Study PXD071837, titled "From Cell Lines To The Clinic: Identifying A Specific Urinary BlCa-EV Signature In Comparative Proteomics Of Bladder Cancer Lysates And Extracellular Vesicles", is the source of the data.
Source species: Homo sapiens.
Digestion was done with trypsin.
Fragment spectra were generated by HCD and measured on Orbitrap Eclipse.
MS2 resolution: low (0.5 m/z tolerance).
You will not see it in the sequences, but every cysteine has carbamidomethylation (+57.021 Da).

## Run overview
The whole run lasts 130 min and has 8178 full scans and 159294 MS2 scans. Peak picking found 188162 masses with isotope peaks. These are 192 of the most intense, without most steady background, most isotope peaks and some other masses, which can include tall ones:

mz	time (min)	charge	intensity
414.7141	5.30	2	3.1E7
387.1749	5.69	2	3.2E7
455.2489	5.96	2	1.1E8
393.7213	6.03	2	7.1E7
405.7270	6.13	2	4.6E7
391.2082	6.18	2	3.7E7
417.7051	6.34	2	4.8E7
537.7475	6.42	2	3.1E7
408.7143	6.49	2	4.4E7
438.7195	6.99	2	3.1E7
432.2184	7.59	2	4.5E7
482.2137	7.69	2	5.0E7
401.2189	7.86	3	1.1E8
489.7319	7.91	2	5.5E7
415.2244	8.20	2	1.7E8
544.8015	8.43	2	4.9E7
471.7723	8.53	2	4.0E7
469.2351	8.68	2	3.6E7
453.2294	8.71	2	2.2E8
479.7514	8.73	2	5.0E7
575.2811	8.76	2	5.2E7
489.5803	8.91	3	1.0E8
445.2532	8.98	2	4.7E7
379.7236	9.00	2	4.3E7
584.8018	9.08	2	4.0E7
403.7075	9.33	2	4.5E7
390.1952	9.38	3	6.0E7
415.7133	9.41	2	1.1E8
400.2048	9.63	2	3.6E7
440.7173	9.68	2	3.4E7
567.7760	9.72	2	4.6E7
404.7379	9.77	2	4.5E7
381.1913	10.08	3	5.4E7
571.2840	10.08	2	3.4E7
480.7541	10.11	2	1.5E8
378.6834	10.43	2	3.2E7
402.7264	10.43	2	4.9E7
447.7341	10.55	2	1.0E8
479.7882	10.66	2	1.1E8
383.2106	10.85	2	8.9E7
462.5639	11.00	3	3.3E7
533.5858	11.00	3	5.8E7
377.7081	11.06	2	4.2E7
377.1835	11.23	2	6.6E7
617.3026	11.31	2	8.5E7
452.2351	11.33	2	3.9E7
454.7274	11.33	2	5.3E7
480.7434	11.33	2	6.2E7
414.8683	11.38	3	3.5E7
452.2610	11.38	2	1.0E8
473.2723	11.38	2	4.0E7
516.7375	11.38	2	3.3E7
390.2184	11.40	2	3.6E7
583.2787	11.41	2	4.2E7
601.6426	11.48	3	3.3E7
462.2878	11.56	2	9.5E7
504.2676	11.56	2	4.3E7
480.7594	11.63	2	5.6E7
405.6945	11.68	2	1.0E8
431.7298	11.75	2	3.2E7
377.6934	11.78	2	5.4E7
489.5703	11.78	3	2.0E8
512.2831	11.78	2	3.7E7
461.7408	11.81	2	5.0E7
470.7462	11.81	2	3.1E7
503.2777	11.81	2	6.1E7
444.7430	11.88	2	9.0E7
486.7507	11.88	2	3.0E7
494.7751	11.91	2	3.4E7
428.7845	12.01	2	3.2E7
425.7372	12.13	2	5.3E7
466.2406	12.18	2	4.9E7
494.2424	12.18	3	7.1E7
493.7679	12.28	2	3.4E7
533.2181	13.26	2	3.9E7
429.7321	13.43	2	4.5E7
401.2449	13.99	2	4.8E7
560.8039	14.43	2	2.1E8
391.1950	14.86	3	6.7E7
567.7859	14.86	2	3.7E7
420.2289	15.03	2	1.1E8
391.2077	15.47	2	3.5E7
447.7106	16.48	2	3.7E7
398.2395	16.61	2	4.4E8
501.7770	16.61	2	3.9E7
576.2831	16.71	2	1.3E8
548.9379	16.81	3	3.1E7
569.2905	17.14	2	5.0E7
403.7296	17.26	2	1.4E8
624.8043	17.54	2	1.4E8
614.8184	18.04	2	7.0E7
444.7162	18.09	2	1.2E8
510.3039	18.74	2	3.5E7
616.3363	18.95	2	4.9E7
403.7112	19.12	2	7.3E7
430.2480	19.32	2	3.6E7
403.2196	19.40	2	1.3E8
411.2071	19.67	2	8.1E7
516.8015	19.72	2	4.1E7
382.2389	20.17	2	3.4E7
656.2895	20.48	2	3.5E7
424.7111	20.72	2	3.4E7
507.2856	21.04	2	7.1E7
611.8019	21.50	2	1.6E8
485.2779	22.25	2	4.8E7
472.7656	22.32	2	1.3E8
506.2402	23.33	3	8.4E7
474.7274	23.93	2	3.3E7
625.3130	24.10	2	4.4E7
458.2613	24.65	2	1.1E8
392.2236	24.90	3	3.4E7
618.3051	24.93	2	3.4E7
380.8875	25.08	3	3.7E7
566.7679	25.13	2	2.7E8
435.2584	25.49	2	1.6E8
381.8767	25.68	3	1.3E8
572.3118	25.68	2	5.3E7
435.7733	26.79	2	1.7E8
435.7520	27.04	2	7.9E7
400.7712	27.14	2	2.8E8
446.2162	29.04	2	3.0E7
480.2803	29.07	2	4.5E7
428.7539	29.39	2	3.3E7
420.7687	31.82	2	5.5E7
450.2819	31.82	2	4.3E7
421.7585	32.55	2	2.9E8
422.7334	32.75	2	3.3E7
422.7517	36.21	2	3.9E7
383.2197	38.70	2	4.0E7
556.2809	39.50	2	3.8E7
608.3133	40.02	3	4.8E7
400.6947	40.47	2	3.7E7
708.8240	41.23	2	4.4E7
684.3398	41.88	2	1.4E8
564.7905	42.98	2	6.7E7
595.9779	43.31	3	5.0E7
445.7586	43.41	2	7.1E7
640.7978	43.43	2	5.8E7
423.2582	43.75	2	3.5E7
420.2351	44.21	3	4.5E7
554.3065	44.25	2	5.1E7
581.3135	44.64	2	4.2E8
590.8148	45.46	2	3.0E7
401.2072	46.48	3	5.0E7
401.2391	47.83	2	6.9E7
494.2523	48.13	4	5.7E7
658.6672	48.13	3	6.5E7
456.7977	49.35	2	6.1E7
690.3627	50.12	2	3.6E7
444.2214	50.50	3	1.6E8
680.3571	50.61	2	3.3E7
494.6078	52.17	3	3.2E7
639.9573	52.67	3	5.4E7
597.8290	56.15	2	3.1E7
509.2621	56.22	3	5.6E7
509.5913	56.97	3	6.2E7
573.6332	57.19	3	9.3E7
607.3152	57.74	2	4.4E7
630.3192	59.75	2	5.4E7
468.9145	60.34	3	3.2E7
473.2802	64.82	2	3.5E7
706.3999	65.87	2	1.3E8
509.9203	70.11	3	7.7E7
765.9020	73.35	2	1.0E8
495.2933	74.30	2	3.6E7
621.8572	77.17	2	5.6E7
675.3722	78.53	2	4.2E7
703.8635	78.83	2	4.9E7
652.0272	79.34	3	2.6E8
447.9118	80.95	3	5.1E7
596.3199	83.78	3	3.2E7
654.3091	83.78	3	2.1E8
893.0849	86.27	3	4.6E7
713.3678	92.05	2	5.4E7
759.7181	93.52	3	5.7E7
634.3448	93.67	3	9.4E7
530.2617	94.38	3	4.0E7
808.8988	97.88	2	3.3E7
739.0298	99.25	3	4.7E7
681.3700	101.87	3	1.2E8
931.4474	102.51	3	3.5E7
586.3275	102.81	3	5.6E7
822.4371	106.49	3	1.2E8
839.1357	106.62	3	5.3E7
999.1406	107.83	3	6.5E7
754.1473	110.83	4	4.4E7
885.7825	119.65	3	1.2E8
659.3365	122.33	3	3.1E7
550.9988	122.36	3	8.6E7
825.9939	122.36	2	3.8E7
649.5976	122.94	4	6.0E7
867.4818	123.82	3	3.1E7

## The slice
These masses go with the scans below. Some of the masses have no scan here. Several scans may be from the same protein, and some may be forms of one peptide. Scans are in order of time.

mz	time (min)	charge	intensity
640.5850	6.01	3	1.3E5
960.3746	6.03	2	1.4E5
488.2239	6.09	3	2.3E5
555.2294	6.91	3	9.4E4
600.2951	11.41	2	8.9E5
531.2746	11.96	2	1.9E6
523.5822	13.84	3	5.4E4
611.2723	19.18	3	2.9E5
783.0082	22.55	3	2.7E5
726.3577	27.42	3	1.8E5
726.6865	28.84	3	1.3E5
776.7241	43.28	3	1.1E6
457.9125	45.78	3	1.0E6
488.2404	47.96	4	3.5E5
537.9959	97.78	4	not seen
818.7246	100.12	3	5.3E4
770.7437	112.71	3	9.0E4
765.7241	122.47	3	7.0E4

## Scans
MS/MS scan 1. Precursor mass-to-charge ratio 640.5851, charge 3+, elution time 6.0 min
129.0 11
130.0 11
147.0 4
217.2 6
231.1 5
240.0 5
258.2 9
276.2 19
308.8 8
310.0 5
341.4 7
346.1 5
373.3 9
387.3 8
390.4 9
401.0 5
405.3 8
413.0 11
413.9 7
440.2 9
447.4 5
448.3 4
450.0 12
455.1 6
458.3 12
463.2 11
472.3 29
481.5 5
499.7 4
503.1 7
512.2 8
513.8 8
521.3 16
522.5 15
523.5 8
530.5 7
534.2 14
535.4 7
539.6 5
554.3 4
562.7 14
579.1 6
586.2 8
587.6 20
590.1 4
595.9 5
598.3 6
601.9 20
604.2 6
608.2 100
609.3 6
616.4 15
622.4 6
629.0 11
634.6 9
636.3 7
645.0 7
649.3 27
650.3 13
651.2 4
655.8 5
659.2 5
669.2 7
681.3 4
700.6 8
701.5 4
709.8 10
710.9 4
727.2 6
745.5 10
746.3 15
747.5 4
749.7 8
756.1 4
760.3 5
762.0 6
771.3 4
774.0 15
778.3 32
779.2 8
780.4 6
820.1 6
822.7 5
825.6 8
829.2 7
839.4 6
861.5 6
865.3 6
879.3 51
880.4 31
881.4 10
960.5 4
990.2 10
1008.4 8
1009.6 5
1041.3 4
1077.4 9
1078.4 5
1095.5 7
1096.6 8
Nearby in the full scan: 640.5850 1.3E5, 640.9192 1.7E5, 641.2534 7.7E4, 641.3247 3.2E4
Best hit: KRSEDES[+79.9663]ETEDEEEK
Assignment confidence: 95%
Protein: DNA replication licensing factor MCM3 (MCM3, P25205)
Fragment ions: 129.0 (y1-H2O), 258.2 (y2-H2O), 276.2 (y2), 308.8 (b5^2), 373.3 (b6^2), 387.3 (y3-H2O), 405.3 (y3), 440.2 (y7^2), 463.2 (b11^3), 472.3 (b8-H3PO4^2), 521.3 (b8^2), 534.2 (y4), 535.4 (y4 isotope), 562.7 (b9-H2O^2), 608.2 (precursor-H3PO4^3), 616.4 (b5), 634.6 (precursor-H2O^3), 636.3 (b10^2), 645.0 (b11-H3PO4^2), 649.3 (y5), 650.3 (y5 isotope), 745.5 (b6), 749.7 (b12-NH3^2 or b12-H2O^2), 760.3 (y6-H2O), 774.0 (b13-H3PO4^2), 778.3 (y6), 779.2 (y6 isotope), 879.3 (y7), 880.4 (y7 isotope), 1008.4 (y8), 1077.4 (y9-H3PO4), 1078.4 (y9-H3PO4 isotope)

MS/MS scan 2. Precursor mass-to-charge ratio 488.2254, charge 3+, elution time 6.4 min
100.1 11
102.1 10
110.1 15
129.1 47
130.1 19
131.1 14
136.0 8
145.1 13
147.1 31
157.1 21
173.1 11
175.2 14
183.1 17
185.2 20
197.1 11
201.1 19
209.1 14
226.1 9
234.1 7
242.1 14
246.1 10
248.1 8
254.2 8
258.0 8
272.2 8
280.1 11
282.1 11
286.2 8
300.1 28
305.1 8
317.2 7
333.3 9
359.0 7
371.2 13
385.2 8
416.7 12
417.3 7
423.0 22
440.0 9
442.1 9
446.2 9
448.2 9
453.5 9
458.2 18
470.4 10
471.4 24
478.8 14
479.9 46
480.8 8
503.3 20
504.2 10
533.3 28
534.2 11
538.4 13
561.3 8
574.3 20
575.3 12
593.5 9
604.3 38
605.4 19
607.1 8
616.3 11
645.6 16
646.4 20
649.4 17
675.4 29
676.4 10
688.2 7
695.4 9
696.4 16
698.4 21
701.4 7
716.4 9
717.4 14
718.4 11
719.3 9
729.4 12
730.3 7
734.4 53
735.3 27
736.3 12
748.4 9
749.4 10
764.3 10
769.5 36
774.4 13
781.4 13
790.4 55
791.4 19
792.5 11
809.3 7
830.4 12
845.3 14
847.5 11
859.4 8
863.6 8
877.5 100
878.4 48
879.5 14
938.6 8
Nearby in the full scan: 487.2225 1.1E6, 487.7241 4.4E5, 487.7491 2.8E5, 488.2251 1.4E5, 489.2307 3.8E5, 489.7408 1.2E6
Best hit: ATSQHECSSSQLK
Assignment confidence: 90%
Protein: Serine/threonine-protein kinase ATR (ATR, Q13535)
Fragment ions: 110.1 (imm H), 129.1 (y1-H2O), 145.1 (a2), 147.1 (y1), 173.1 (b2), 242.1 (b3-H2O or y2-H2O), 371.2 (b4-NH3 or y3-NH3), 538.4 (b10^2 or y9^2), 649.4 (y6), 696.4 (y12^2), 809.3 (y7), 938.6 (y8)

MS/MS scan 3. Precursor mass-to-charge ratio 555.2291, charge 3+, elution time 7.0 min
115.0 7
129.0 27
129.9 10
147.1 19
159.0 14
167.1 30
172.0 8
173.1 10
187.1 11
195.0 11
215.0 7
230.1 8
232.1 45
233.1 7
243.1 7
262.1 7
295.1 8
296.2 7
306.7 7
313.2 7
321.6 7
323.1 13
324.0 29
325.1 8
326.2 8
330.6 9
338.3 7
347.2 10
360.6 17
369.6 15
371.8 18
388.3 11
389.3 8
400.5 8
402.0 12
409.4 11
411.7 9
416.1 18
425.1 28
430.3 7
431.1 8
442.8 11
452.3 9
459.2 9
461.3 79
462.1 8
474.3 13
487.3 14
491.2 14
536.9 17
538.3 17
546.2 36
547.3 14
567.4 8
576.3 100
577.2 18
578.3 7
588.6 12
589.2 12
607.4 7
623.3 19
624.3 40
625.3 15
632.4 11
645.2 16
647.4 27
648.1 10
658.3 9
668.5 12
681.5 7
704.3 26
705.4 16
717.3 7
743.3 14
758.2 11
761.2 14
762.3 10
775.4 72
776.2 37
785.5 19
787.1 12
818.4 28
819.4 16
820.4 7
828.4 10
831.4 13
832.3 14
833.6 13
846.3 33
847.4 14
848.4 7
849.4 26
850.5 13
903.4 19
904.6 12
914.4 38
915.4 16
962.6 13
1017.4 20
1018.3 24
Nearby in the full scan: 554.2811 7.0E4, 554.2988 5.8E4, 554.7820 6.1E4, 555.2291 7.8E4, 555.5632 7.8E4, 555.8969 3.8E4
Best hit: MRDADADAGGGADGGDGR
Assignment confidence: 99%
Protein: EKC/KEOPS complex subunit LAGE3 (LAGE3, Q14657)
Fragment ions: 232.1 (y2), 295.1 (b5^2), 330.6 (b6^2), 347.2 (y3), 388.3 (b7^2), 452.3 (b9^2), 461.3 (y5), 474.3 (b4), 538.3 (y13^2), 576.3 (y6), 577.2 (y6 isotope), 589.2 (b5), 632.4 (a6), 647.4 (y7), 704.3 (y8), 775.4 (b7), 776.2 (b7 isotope), 818.4 (y10), 819.4 (y10 isotope), 846.3 (b8), 847.4 (b8 isotope), 903.4 (b9), 904.6 (b9 isotope), 1017.4 (b11)

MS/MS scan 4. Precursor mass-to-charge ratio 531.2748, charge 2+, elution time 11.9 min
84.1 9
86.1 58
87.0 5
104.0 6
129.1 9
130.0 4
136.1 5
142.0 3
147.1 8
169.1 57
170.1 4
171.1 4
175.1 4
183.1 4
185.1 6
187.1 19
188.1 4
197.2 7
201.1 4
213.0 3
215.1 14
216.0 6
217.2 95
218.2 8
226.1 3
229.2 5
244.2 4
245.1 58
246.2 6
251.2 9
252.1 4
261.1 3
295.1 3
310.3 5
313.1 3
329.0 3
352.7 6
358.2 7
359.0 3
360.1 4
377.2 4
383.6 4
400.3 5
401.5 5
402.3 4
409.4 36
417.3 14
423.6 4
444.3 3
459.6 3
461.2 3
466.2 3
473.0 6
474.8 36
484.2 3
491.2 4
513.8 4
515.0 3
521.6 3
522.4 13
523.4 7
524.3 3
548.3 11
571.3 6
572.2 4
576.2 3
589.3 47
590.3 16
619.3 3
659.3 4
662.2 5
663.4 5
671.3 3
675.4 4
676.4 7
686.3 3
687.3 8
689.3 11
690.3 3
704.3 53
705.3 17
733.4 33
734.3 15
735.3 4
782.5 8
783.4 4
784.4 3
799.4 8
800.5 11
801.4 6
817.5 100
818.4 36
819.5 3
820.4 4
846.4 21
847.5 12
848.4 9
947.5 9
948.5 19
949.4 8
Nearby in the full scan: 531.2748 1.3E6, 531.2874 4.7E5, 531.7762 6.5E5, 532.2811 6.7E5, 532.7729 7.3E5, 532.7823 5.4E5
Best hit: LMLDGDRNK
Assignment confidence: 99%
Protein: Plastin-3 (PLS3, P13797)
Fragment ions: 104.0 (imm M), 129.1 (y1-H2O), 147.1 (y1), 217.2 (a2), 245.1 (b2), 261.1 (y2), 358.2 (b3), 409.4 (y7^2), 417.3 (y3), 474.8 (y8^2), 522.4 (precursor-H2O^2), 571.3 (y5-H2O), 589.3 (y5), 590.3 (y5 isotope), 686.3 (y6-H2O), 687.3 (y6-NH3), 704.3 (y6), 705.3 (y6 isotope), 799.4 (y7-H2O), 800.5 (y7-NH3), 817.5 (y7), 818.4 (y7 isotope), 948.5 (y8), 949.4 (y8 isotope)

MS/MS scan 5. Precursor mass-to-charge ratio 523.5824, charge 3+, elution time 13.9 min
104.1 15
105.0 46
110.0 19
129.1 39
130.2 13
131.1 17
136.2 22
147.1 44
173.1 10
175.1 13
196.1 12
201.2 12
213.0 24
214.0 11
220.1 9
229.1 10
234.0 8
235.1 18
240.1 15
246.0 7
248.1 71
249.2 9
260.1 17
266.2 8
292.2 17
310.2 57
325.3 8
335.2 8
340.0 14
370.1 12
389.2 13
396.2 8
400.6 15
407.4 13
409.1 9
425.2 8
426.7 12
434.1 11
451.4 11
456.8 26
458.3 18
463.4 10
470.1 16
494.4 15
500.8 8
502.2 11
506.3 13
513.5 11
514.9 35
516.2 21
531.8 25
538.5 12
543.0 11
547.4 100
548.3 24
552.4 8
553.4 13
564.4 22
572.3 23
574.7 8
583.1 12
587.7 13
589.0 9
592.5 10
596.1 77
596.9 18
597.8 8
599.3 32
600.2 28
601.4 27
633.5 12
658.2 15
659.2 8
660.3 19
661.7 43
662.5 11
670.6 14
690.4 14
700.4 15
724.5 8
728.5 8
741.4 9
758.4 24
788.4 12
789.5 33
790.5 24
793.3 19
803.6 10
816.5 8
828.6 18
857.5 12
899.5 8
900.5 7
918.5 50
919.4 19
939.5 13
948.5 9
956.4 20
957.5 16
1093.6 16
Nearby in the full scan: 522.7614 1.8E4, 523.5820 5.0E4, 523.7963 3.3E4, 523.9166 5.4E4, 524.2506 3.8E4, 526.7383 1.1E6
Best hit: SCMPHQQTPNQIK
Assignment confidence: 99%
Protein: Serine/threonine-protein kinase greatwall (MASTL, Q96GX5)
Fragment ions: 104.1 (imm M), 110.0 (imm H), 129.1 (y1-H2O), 147.1 (y1), 220.1 (a2), 248.1 (b2), 260.1 (y2), 502.2 (y4), 547.4 (y9^2), 596.1 (y10^2), 599.3 (y5), 661.7 (y11^2), 700.4 (y6), 741.4 (y12^2 or b6), 956.4 (y8), 1093.6 (y9)

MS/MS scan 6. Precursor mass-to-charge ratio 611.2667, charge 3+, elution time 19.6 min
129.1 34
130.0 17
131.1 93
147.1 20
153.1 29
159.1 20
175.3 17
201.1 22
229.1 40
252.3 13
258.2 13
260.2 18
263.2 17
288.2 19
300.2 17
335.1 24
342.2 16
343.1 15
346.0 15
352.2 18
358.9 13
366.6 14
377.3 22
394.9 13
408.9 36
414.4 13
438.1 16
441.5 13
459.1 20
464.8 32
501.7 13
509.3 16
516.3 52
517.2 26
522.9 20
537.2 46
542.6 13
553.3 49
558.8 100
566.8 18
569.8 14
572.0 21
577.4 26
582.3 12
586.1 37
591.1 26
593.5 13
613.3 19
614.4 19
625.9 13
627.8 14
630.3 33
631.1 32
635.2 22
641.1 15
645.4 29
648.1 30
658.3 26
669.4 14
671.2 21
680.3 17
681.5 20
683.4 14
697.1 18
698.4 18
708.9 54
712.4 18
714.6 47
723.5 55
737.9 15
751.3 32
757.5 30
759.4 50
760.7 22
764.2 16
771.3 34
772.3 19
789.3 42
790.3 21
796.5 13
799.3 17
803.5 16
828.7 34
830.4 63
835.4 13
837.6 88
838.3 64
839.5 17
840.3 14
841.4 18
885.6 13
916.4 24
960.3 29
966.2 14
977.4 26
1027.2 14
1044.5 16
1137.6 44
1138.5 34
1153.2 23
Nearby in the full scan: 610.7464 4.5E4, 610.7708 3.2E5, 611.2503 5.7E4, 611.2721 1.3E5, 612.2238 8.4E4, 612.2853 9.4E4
Best hit: SAPMNGHCFAENGPSQK
Assignment confidence: 99%
Protein: ERBB receptor feedback inhibitor 1 (ERRFI1, Q9UJM3)
Fragment ions: 131.1 (a2), 147.1 (y1), 159.1 (b2), 501.7 (b9^2), 516.3 (y5), 537.2 (b10^2), 558.8 (y15^3), 613.3 (y6-NH3), 630.3 (y6), 723.5 (y13^2), 759.4 (y7), 830.4 (y8), 837.6 (y15^2), 1137.6 (y10), 1138.5 (y10 isotope)

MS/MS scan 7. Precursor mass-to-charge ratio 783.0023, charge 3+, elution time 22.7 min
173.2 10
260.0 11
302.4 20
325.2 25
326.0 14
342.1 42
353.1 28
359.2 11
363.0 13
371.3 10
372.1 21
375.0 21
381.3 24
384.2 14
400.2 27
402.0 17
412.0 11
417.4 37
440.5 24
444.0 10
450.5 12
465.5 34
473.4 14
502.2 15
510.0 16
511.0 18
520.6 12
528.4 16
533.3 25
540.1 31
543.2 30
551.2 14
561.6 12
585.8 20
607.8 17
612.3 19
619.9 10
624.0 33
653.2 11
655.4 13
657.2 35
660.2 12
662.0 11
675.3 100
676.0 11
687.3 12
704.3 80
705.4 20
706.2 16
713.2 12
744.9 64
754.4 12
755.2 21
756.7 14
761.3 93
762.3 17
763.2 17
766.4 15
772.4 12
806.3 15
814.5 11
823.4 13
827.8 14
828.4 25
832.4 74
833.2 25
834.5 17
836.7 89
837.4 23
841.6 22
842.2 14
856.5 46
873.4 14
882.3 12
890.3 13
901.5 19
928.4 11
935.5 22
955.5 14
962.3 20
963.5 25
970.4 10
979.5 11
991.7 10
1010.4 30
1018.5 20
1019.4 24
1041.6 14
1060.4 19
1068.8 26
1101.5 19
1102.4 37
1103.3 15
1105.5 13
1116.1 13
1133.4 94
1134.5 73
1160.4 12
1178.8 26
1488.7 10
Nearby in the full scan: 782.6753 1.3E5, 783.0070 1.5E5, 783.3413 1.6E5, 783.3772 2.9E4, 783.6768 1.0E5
Best hit: SGGGTGEEPGSQGLN[+0.9840]GEAGPEDSTR
Assignment confidence: 90%
Protein: Protein phosphatase 1G (PPM1G, O15355)
Fragment ions: 342.1 (b5-H2O), 363.0 (y3), 381.3 (y7^2), 551.2 (b13^2), 607.8 (b14^2), 624.0 (y12^2), 657.2 (b8-H2O), 675.3 (b8), 687.3 (y6-NH3), 704.3 (y6), 705.4 (y6 isotope), 761.3 (y7), 762.3 (y7 isotope), 772.4 (b9), 832.4 (y8), 833.2 (y8 isotope), 836.7 (y17^2), 901.5 (y18^2), 935.5 (b21^2), 1018.5 (y10), 1101.5 (b13), 1102.4 (y23^2), 1133.4 (y11), 1134.5 (y11 isotope)

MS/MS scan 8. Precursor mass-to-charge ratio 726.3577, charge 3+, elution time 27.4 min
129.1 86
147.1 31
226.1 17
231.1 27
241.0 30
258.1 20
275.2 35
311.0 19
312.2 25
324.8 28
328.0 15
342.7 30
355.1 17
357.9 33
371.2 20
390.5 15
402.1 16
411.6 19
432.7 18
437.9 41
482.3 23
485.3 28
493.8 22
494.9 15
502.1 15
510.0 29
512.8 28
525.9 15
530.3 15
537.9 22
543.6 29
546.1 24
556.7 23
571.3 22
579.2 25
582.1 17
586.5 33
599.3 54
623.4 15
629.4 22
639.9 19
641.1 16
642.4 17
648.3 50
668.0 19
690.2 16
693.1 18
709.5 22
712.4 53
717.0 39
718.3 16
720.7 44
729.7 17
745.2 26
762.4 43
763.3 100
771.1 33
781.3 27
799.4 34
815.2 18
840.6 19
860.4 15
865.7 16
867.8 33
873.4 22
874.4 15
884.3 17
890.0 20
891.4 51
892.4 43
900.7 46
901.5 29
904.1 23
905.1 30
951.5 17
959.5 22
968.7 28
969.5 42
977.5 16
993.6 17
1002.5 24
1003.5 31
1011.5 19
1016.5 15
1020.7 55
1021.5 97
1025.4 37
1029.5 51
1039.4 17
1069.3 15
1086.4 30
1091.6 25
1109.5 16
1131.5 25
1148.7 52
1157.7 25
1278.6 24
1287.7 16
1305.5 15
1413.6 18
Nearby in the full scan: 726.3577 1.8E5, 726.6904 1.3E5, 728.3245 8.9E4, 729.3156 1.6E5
Best hit: KLEEVLSTEGAEENGNSDKK
Assignment confidence: 99%
Protein: Protein phosphatase 1G (PPM1G, O15355)
Fragment ions: 129.1 (y1-H2O), 147.1 (y1), 275.2 (y2), 324.8 (y6^2), 371.2 (b3), 571.3 (a5), 579.2 (b11^2), 599.3 (b5), 648.3 (y6), 712.4 (b6), 720.7 (precursor-H2O^3), 762.4 (y7), 799.4 (b7), 873.4 (y8-H2O), 891.4 (y8), 904.1 (y17^2), 968.7 (y18^2), 1011.5 (b9-H2O), 1025.4 (y19^2), 1029.5 (b9), 1086.4 (b10), 1091.6 (y10), 1131.5 (y11-NH3), 1157.7 (b11)

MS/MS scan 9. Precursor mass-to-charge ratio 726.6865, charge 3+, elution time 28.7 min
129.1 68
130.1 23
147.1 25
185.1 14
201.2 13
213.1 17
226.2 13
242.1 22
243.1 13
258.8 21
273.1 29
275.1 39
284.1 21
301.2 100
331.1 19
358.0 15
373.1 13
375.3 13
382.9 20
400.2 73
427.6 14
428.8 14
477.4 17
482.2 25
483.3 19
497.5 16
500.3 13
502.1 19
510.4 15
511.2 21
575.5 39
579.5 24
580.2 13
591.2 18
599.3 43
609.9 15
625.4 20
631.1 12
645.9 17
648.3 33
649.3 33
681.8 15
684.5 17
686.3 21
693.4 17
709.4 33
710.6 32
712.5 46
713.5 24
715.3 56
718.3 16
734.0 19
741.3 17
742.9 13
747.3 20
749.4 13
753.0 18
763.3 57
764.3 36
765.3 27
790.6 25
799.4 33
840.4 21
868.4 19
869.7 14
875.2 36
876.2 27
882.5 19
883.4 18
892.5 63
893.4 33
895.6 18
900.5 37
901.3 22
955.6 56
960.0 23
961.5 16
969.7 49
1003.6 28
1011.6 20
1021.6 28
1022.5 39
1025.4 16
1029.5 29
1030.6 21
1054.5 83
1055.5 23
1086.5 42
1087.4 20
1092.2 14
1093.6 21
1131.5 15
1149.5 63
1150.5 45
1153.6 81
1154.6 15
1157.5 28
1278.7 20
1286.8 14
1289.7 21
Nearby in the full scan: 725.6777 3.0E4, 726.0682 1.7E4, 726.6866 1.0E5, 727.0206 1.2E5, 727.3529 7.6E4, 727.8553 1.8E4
Relative to scan 8, the neutral mass is about 0.99 Da heavier. Shared peaks include scan 8's b9, b10, b11, b11^2, y1, y2, y6 and y19^2.
Best hit: KLEEVLSTEGAEEN[+0.9840]GNSDKK
Assignment confidence: 90%
Not ruled out: KLEEVLSTEGAEENGN[+0.9840]SDKK 5%
Protein: Protein phosphatase 1G (PPM1G, O15355)
Fragment ions, taking the likeliest candidate: 129.1 (y1-H2O), 147.1 (y1), 242.1 (b2), 275.1 (y2), 400.2 (b7^2), 477.4 (y4), 500.3 (b4), 511.2 (y9^2), 575.5 (y11^2), 579.5 (b11^2), 591.2 (y5), 599.3 (b5), 648.3 (y6), 712.5 (b6), 713.5 (b6 isotope), 734.0 (y14^2), 763.3 (y7), 764.3 (y7 isotope), 790.6 (y15^2), 799.4 (b7), 882.5 (b8-H2O), 892.5 (y8), 893.4 (y8 isotope), 900.5 (b8), 901.3 (b8 isotope), 1025.4 (y19^2), 1029.5 (b9), 1030.6 (b9 isotope), 1086.5 (b10), 1087.4 (b10 isotope), 1149.5 (y11), 1150.5 (y11 isotope), 1157.5 (b11), 1278.7 (y12)

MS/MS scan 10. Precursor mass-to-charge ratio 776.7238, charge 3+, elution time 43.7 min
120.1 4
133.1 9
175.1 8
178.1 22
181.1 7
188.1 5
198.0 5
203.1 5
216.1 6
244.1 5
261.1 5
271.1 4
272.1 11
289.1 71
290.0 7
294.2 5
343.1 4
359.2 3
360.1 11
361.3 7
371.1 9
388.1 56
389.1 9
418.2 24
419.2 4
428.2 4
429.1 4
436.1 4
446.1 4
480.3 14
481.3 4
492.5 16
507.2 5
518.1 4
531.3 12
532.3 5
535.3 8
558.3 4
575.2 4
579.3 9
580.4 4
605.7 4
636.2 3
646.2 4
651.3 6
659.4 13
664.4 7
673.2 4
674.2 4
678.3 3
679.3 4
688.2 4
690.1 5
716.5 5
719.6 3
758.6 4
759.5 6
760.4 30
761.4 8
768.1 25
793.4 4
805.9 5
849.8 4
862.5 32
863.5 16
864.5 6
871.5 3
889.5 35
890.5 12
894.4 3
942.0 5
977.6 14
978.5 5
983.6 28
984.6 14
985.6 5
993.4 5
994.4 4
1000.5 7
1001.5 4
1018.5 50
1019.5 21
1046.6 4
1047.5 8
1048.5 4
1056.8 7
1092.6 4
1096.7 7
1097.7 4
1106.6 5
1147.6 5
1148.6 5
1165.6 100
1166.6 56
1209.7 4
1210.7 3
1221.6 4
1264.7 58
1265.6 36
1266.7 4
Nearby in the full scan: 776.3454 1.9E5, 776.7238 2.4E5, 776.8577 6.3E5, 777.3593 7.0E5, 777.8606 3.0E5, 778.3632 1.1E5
Best hit: KGTTTNATSTTTTTASTAVADAQK
Assignment confidence: 90%
Protein: SAP30-binding protein (SAP30BP, Q9UHR5)
Fragment ions: 388.1 (b8^2 or b4), 862.5 (b9), 890.5 (y9), 1018.5 (b22-H2O^2), 1047.5 (b11-NH3), 1048.5 (b11-NH3 isotope), 1147.6 (b12-H2O), 1165.6 (b12), 1166.6 (b12 isotope), 1264.7 (y13), 1265.6 (y13 isotope)

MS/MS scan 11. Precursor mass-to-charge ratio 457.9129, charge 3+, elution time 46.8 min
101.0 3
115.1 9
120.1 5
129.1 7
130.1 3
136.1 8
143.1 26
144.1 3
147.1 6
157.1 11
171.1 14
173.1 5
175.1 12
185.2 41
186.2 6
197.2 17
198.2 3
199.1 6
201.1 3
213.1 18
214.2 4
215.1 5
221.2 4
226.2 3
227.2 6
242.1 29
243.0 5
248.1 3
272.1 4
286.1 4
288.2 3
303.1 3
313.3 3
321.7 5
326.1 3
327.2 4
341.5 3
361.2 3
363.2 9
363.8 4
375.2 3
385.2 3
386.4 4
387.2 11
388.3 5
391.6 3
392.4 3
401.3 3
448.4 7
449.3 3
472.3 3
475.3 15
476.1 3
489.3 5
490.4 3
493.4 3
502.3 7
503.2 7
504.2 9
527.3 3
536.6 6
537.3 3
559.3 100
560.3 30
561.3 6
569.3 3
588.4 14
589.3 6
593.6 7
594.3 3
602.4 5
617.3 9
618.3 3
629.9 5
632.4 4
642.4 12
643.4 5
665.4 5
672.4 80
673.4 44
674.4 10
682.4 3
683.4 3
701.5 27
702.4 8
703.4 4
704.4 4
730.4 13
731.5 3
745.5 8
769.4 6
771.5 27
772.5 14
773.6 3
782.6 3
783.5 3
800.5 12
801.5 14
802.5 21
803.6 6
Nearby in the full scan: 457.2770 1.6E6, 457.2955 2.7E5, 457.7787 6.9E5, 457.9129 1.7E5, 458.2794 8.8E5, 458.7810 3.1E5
Best hit: AAEEEAAAGGKVLR
Assignment confidence: 75%
Protein: Basic helix-loop-helix ARNT-like protein 2 (BMAL2, Q8WYA1), if the peptide is right
Fragment ions: 115.1 (a2), 143.1 (b2), 157.1 (y1-H2O), 175.1 (y1), 272.1 (b3), 288.2 (y2), 363.2 (b8-H2O^2), 387.2 (y3), 672.4 (b7), 673.4 (b7 isotope), 771.5 (y8), 772.5 (y8 isotope), 800.5 (b9)

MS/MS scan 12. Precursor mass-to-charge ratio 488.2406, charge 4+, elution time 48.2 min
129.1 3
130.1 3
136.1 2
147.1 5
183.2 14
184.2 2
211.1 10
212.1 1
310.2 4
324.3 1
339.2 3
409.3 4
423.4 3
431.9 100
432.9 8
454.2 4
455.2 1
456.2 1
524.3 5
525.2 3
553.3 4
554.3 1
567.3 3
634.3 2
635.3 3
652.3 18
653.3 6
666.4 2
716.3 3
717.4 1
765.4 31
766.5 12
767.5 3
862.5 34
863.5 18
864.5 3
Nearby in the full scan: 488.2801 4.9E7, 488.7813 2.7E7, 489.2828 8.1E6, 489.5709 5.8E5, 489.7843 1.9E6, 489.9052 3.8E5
Best hit: EFSGEPESLEVLIPEM[+15.9949]K
Assignment confidence: 65%
Not ruled out: KNEDLGQEEIVQLCM[+15.9949]K 5%
Protein: GRAM domain-containing protein 2A (GRAMD2A, Q8IUY3), if the peptide is right
Fragment ions, taking the likeliest candidate: 147.1 (y1), 431.9 (b8^2), 553.3 (b10^2), 652.3 (y11^2), 716.3 (b13^2), 765.4 (y13^2)

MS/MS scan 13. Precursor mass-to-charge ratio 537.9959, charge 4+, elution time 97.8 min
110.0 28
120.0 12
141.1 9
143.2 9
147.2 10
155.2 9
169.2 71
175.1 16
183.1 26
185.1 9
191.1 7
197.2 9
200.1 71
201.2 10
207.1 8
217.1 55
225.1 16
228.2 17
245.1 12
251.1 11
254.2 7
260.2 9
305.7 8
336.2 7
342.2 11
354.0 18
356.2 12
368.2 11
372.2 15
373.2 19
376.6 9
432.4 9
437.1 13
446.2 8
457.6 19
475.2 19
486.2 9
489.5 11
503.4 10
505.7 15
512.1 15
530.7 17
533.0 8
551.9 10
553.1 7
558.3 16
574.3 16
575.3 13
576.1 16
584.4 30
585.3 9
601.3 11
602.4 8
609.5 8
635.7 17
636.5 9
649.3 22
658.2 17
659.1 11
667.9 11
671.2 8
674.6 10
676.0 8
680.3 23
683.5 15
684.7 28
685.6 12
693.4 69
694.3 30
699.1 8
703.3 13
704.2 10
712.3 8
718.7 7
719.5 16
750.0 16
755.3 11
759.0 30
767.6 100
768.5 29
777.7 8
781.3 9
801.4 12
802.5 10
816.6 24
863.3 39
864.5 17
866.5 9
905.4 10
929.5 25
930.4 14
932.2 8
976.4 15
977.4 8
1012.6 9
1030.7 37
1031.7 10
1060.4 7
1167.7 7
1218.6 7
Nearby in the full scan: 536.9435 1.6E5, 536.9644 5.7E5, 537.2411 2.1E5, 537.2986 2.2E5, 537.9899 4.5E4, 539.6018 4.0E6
Best hit: LMFSHPAFNQLCEHMMR
Assignment confidence: 99%
Protein: FAST kinase domain-containing protein 2, mitochondrial (FASTKD2, Q9NYY8)
Fragment ions: 110.0 (imm H), 120.0 (imm F), 175.1 (y1), 217.1 (a2), 245.1 (b2), 432.4 (y6^2), 437.1 (y3), 574.3 (y4), 683.5 (y10^2), 703.3 (y5), 718.7 (y11^2), 767.6 (y12^2), 863.3 (y6), 864.5 (y6 isotope), 976.4 (y7), 977.4 (y7 isotope), 1218.6 (y9)

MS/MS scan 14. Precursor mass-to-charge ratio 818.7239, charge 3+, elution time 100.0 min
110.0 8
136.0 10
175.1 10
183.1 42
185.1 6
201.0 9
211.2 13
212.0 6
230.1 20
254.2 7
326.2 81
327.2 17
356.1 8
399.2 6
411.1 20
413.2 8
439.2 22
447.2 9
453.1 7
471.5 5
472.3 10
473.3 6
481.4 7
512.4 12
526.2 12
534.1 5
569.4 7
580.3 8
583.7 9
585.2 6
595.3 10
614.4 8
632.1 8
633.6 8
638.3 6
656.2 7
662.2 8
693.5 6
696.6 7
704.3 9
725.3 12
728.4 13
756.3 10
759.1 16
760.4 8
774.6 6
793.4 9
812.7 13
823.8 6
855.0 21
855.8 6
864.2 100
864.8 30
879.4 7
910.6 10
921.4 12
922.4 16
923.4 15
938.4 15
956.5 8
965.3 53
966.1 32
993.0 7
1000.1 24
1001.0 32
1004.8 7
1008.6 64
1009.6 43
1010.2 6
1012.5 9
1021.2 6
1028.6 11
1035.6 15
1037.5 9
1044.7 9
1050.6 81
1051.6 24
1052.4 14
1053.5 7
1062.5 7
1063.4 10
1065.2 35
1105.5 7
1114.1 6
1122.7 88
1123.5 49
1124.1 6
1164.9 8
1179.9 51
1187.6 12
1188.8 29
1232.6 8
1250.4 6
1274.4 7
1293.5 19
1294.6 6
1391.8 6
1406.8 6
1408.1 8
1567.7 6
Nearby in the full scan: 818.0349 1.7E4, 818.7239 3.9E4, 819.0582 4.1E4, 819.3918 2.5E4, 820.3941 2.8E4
Best hit: PLDISSDPLNQSHPSGMLCVMR
Assignment confidence: 99%
Protein: A-kinase anchor protein 11 (AKAP11, Q9UKA4)
Fragment ions: 110.0 (imm H), 175.1 (y1), 183.1 (a2), 211.2 (b2), 326.2 (b3), 439.2 (b4), 526.2 (b5), 595.3 (b6-H2O), 728.4 (b7), 759.1 (y13^2), 855.0 (y15-H2O^2), 864.2 (y15^2), 921.4 (y16^2), 938.4 (b9), 965.3 (y17^2), 1008.6 (y18^2), 1035.6 (b10-NH3), 1050.6 (y9), 1051.6 (y9 isotope), 1065.2 (y19^2), 1122.7 (y20^2), 1187.6 (y10)

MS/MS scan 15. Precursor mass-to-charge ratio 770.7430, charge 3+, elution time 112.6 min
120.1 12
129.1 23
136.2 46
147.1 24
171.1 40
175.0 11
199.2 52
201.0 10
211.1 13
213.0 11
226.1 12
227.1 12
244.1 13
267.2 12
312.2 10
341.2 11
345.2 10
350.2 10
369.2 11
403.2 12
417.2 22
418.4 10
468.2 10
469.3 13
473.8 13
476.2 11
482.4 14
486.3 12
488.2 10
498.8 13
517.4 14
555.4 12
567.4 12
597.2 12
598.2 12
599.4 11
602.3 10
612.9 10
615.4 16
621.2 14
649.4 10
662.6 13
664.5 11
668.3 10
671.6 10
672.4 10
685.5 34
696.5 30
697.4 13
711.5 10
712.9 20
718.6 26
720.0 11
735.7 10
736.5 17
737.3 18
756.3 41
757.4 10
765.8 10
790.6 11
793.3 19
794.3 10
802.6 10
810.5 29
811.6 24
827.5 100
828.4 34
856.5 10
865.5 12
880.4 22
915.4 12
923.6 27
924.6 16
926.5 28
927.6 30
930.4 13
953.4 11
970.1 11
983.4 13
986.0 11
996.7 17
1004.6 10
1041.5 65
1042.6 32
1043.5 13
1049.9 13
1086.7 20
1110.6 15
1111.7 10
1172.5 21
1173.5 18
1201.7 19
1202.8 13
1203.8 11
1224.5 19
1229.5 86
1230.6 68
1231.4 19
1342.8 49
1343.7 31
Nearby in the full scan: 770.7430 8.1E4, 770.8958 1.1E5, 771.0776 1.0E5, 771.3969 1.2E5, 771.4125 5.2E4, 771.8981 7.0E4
Best hit: DGRFPYGSTQDYLNPIILIK
Assignment confidence: 99%
Protein: Sacsin (SACS, Q9NZJ4)
Fragment ions: 120.1 (imm F), 129.1 (y1-H2O), 136.2 (imm Y), 147.1 (y1), 476.2 (b4), 486.3 (y4), 555.4 (b10^2), 599.4 (y5), 612.9 (b11^2), 685.5 (b12-H2O^2), 696.5 (y6), 697.4 (y6 isotope), 793.3 (b7), 794.3 (b7 isotope), 810.5 (y7), 856.5 (b15^2), 880.4 (b8), 923.6 (y8), 924.6 (y8 isotope), 1086.7 (y9), 1201.7 (y10), 1202.8 (y10 isotope), 1224.5 (b11)

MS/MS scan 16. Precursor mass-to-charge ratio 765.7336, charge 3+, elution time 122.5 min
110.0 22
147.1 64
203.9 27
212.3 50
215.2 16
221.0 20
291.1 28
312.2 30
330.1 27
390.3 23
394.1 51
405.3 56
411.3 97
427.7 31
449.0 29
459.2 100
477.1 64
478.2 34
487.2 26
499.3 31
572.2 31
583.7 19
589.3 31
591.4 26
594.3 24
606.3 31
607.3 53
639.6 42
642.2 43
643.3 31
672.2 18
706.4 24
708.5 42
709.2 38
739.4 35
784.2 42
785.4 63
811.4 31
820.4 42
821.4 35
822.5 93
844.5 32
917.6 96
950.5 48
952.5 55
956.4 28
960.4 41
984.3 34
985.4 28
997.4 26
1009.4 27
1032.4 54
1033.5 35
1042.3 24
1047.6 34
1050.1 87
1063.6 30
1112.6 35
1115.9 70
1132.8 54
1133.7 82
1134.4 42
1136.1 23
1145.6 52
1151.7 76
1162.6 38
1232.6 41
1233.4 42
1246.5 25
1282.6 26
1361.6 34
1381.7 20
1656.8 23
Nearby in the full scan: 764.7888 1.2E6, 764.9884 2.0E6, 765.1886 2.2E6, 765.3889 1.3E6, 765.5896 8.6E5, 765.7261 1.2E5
Best hit: LHTLENLLESIDPTLESWGK
Assignment confidence: 99%
Protein: Zinc finger FYVE domain-containing protein 26 (ZFYVE26, Q68DK2)
Fragment ions: 110.0 (imm H), 147.1 (y1), 203.9 (y2), 390.3 (y3), 411.3 (b7^2), 477.1 (y4), 594.3 (b5), 606.3 (y5), 672.2 (y12-H2O^2), 708.5 (b6), 820.4 (y7), 917.6 (y8), 1032.4 (y9), 1033.5 (y9 isotope), 1063.6 (b9), 1145.6 (y10), 1232.6 (y11), 1361.6 (y12)

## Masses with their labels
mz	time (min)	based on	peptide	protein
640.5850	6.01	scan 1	KRSEDES[+79.9663]ETEDEEEK	MCM3
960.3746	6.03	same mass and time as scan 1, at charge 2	KRSEDES[+79.9663]ETEDEEEK	MCM3
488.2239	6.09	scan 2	ATSQHECSSSQLK	ATR
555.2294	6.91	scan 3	MRDADADAGGGADGGDGR	LAGE3
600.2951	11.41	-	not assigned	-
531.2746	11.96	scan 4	LMLDGDRNK	PLS3
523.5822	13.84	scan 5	SCMPHQQTPNQIK	MASTL
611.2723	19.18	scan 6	SAPMNGHCFAENGPSQK	ERRFI1
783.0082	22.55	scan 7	SGGGTGEEPGSQGLN[+0.9840]GEAGPEDSTR	PPM1G
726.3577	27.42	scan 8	KLEEVLSTEGAEENGNSDKK	PPM1G
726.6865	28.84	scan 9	KLEEVLSTEGAEEN[+0.9840]GNSDKK (site uncertain)	PPM1G
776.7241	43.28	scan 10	KGTTTNATSTTTTTASTAVADAQK	SAP30BP
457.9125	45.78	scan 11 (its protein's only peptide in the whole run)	AAEEEAAAGGKVLR (uncertain)	BMAL2, if the peptide is right (rests on one peptide)
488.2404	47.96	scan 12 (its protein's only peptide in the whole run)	EFSGEPESLEVLIPEM[+15.9949]K (uncertain)	GRAMD2A, if the peptide is right (rests on one peptide)
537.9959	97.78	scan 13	LMFSHPAFNQLCEHMMR	FASTKD2
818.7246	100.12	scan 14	PLDISSDPLNQSHPSGMLCVMR	AKAP11
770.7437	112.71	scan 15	DGRFPYGSTQDYLNPIILIK	SACS
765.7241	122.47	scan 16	LHTLENLLESIDPTLESWGK	ZFYVE26

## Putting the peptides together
- Scans 7, 8 and 9: 2 peptides of Protein phosphatase 1G (PPM1G, O15355). These scans cover residues 173-197 and 521-540 of its 546 residues.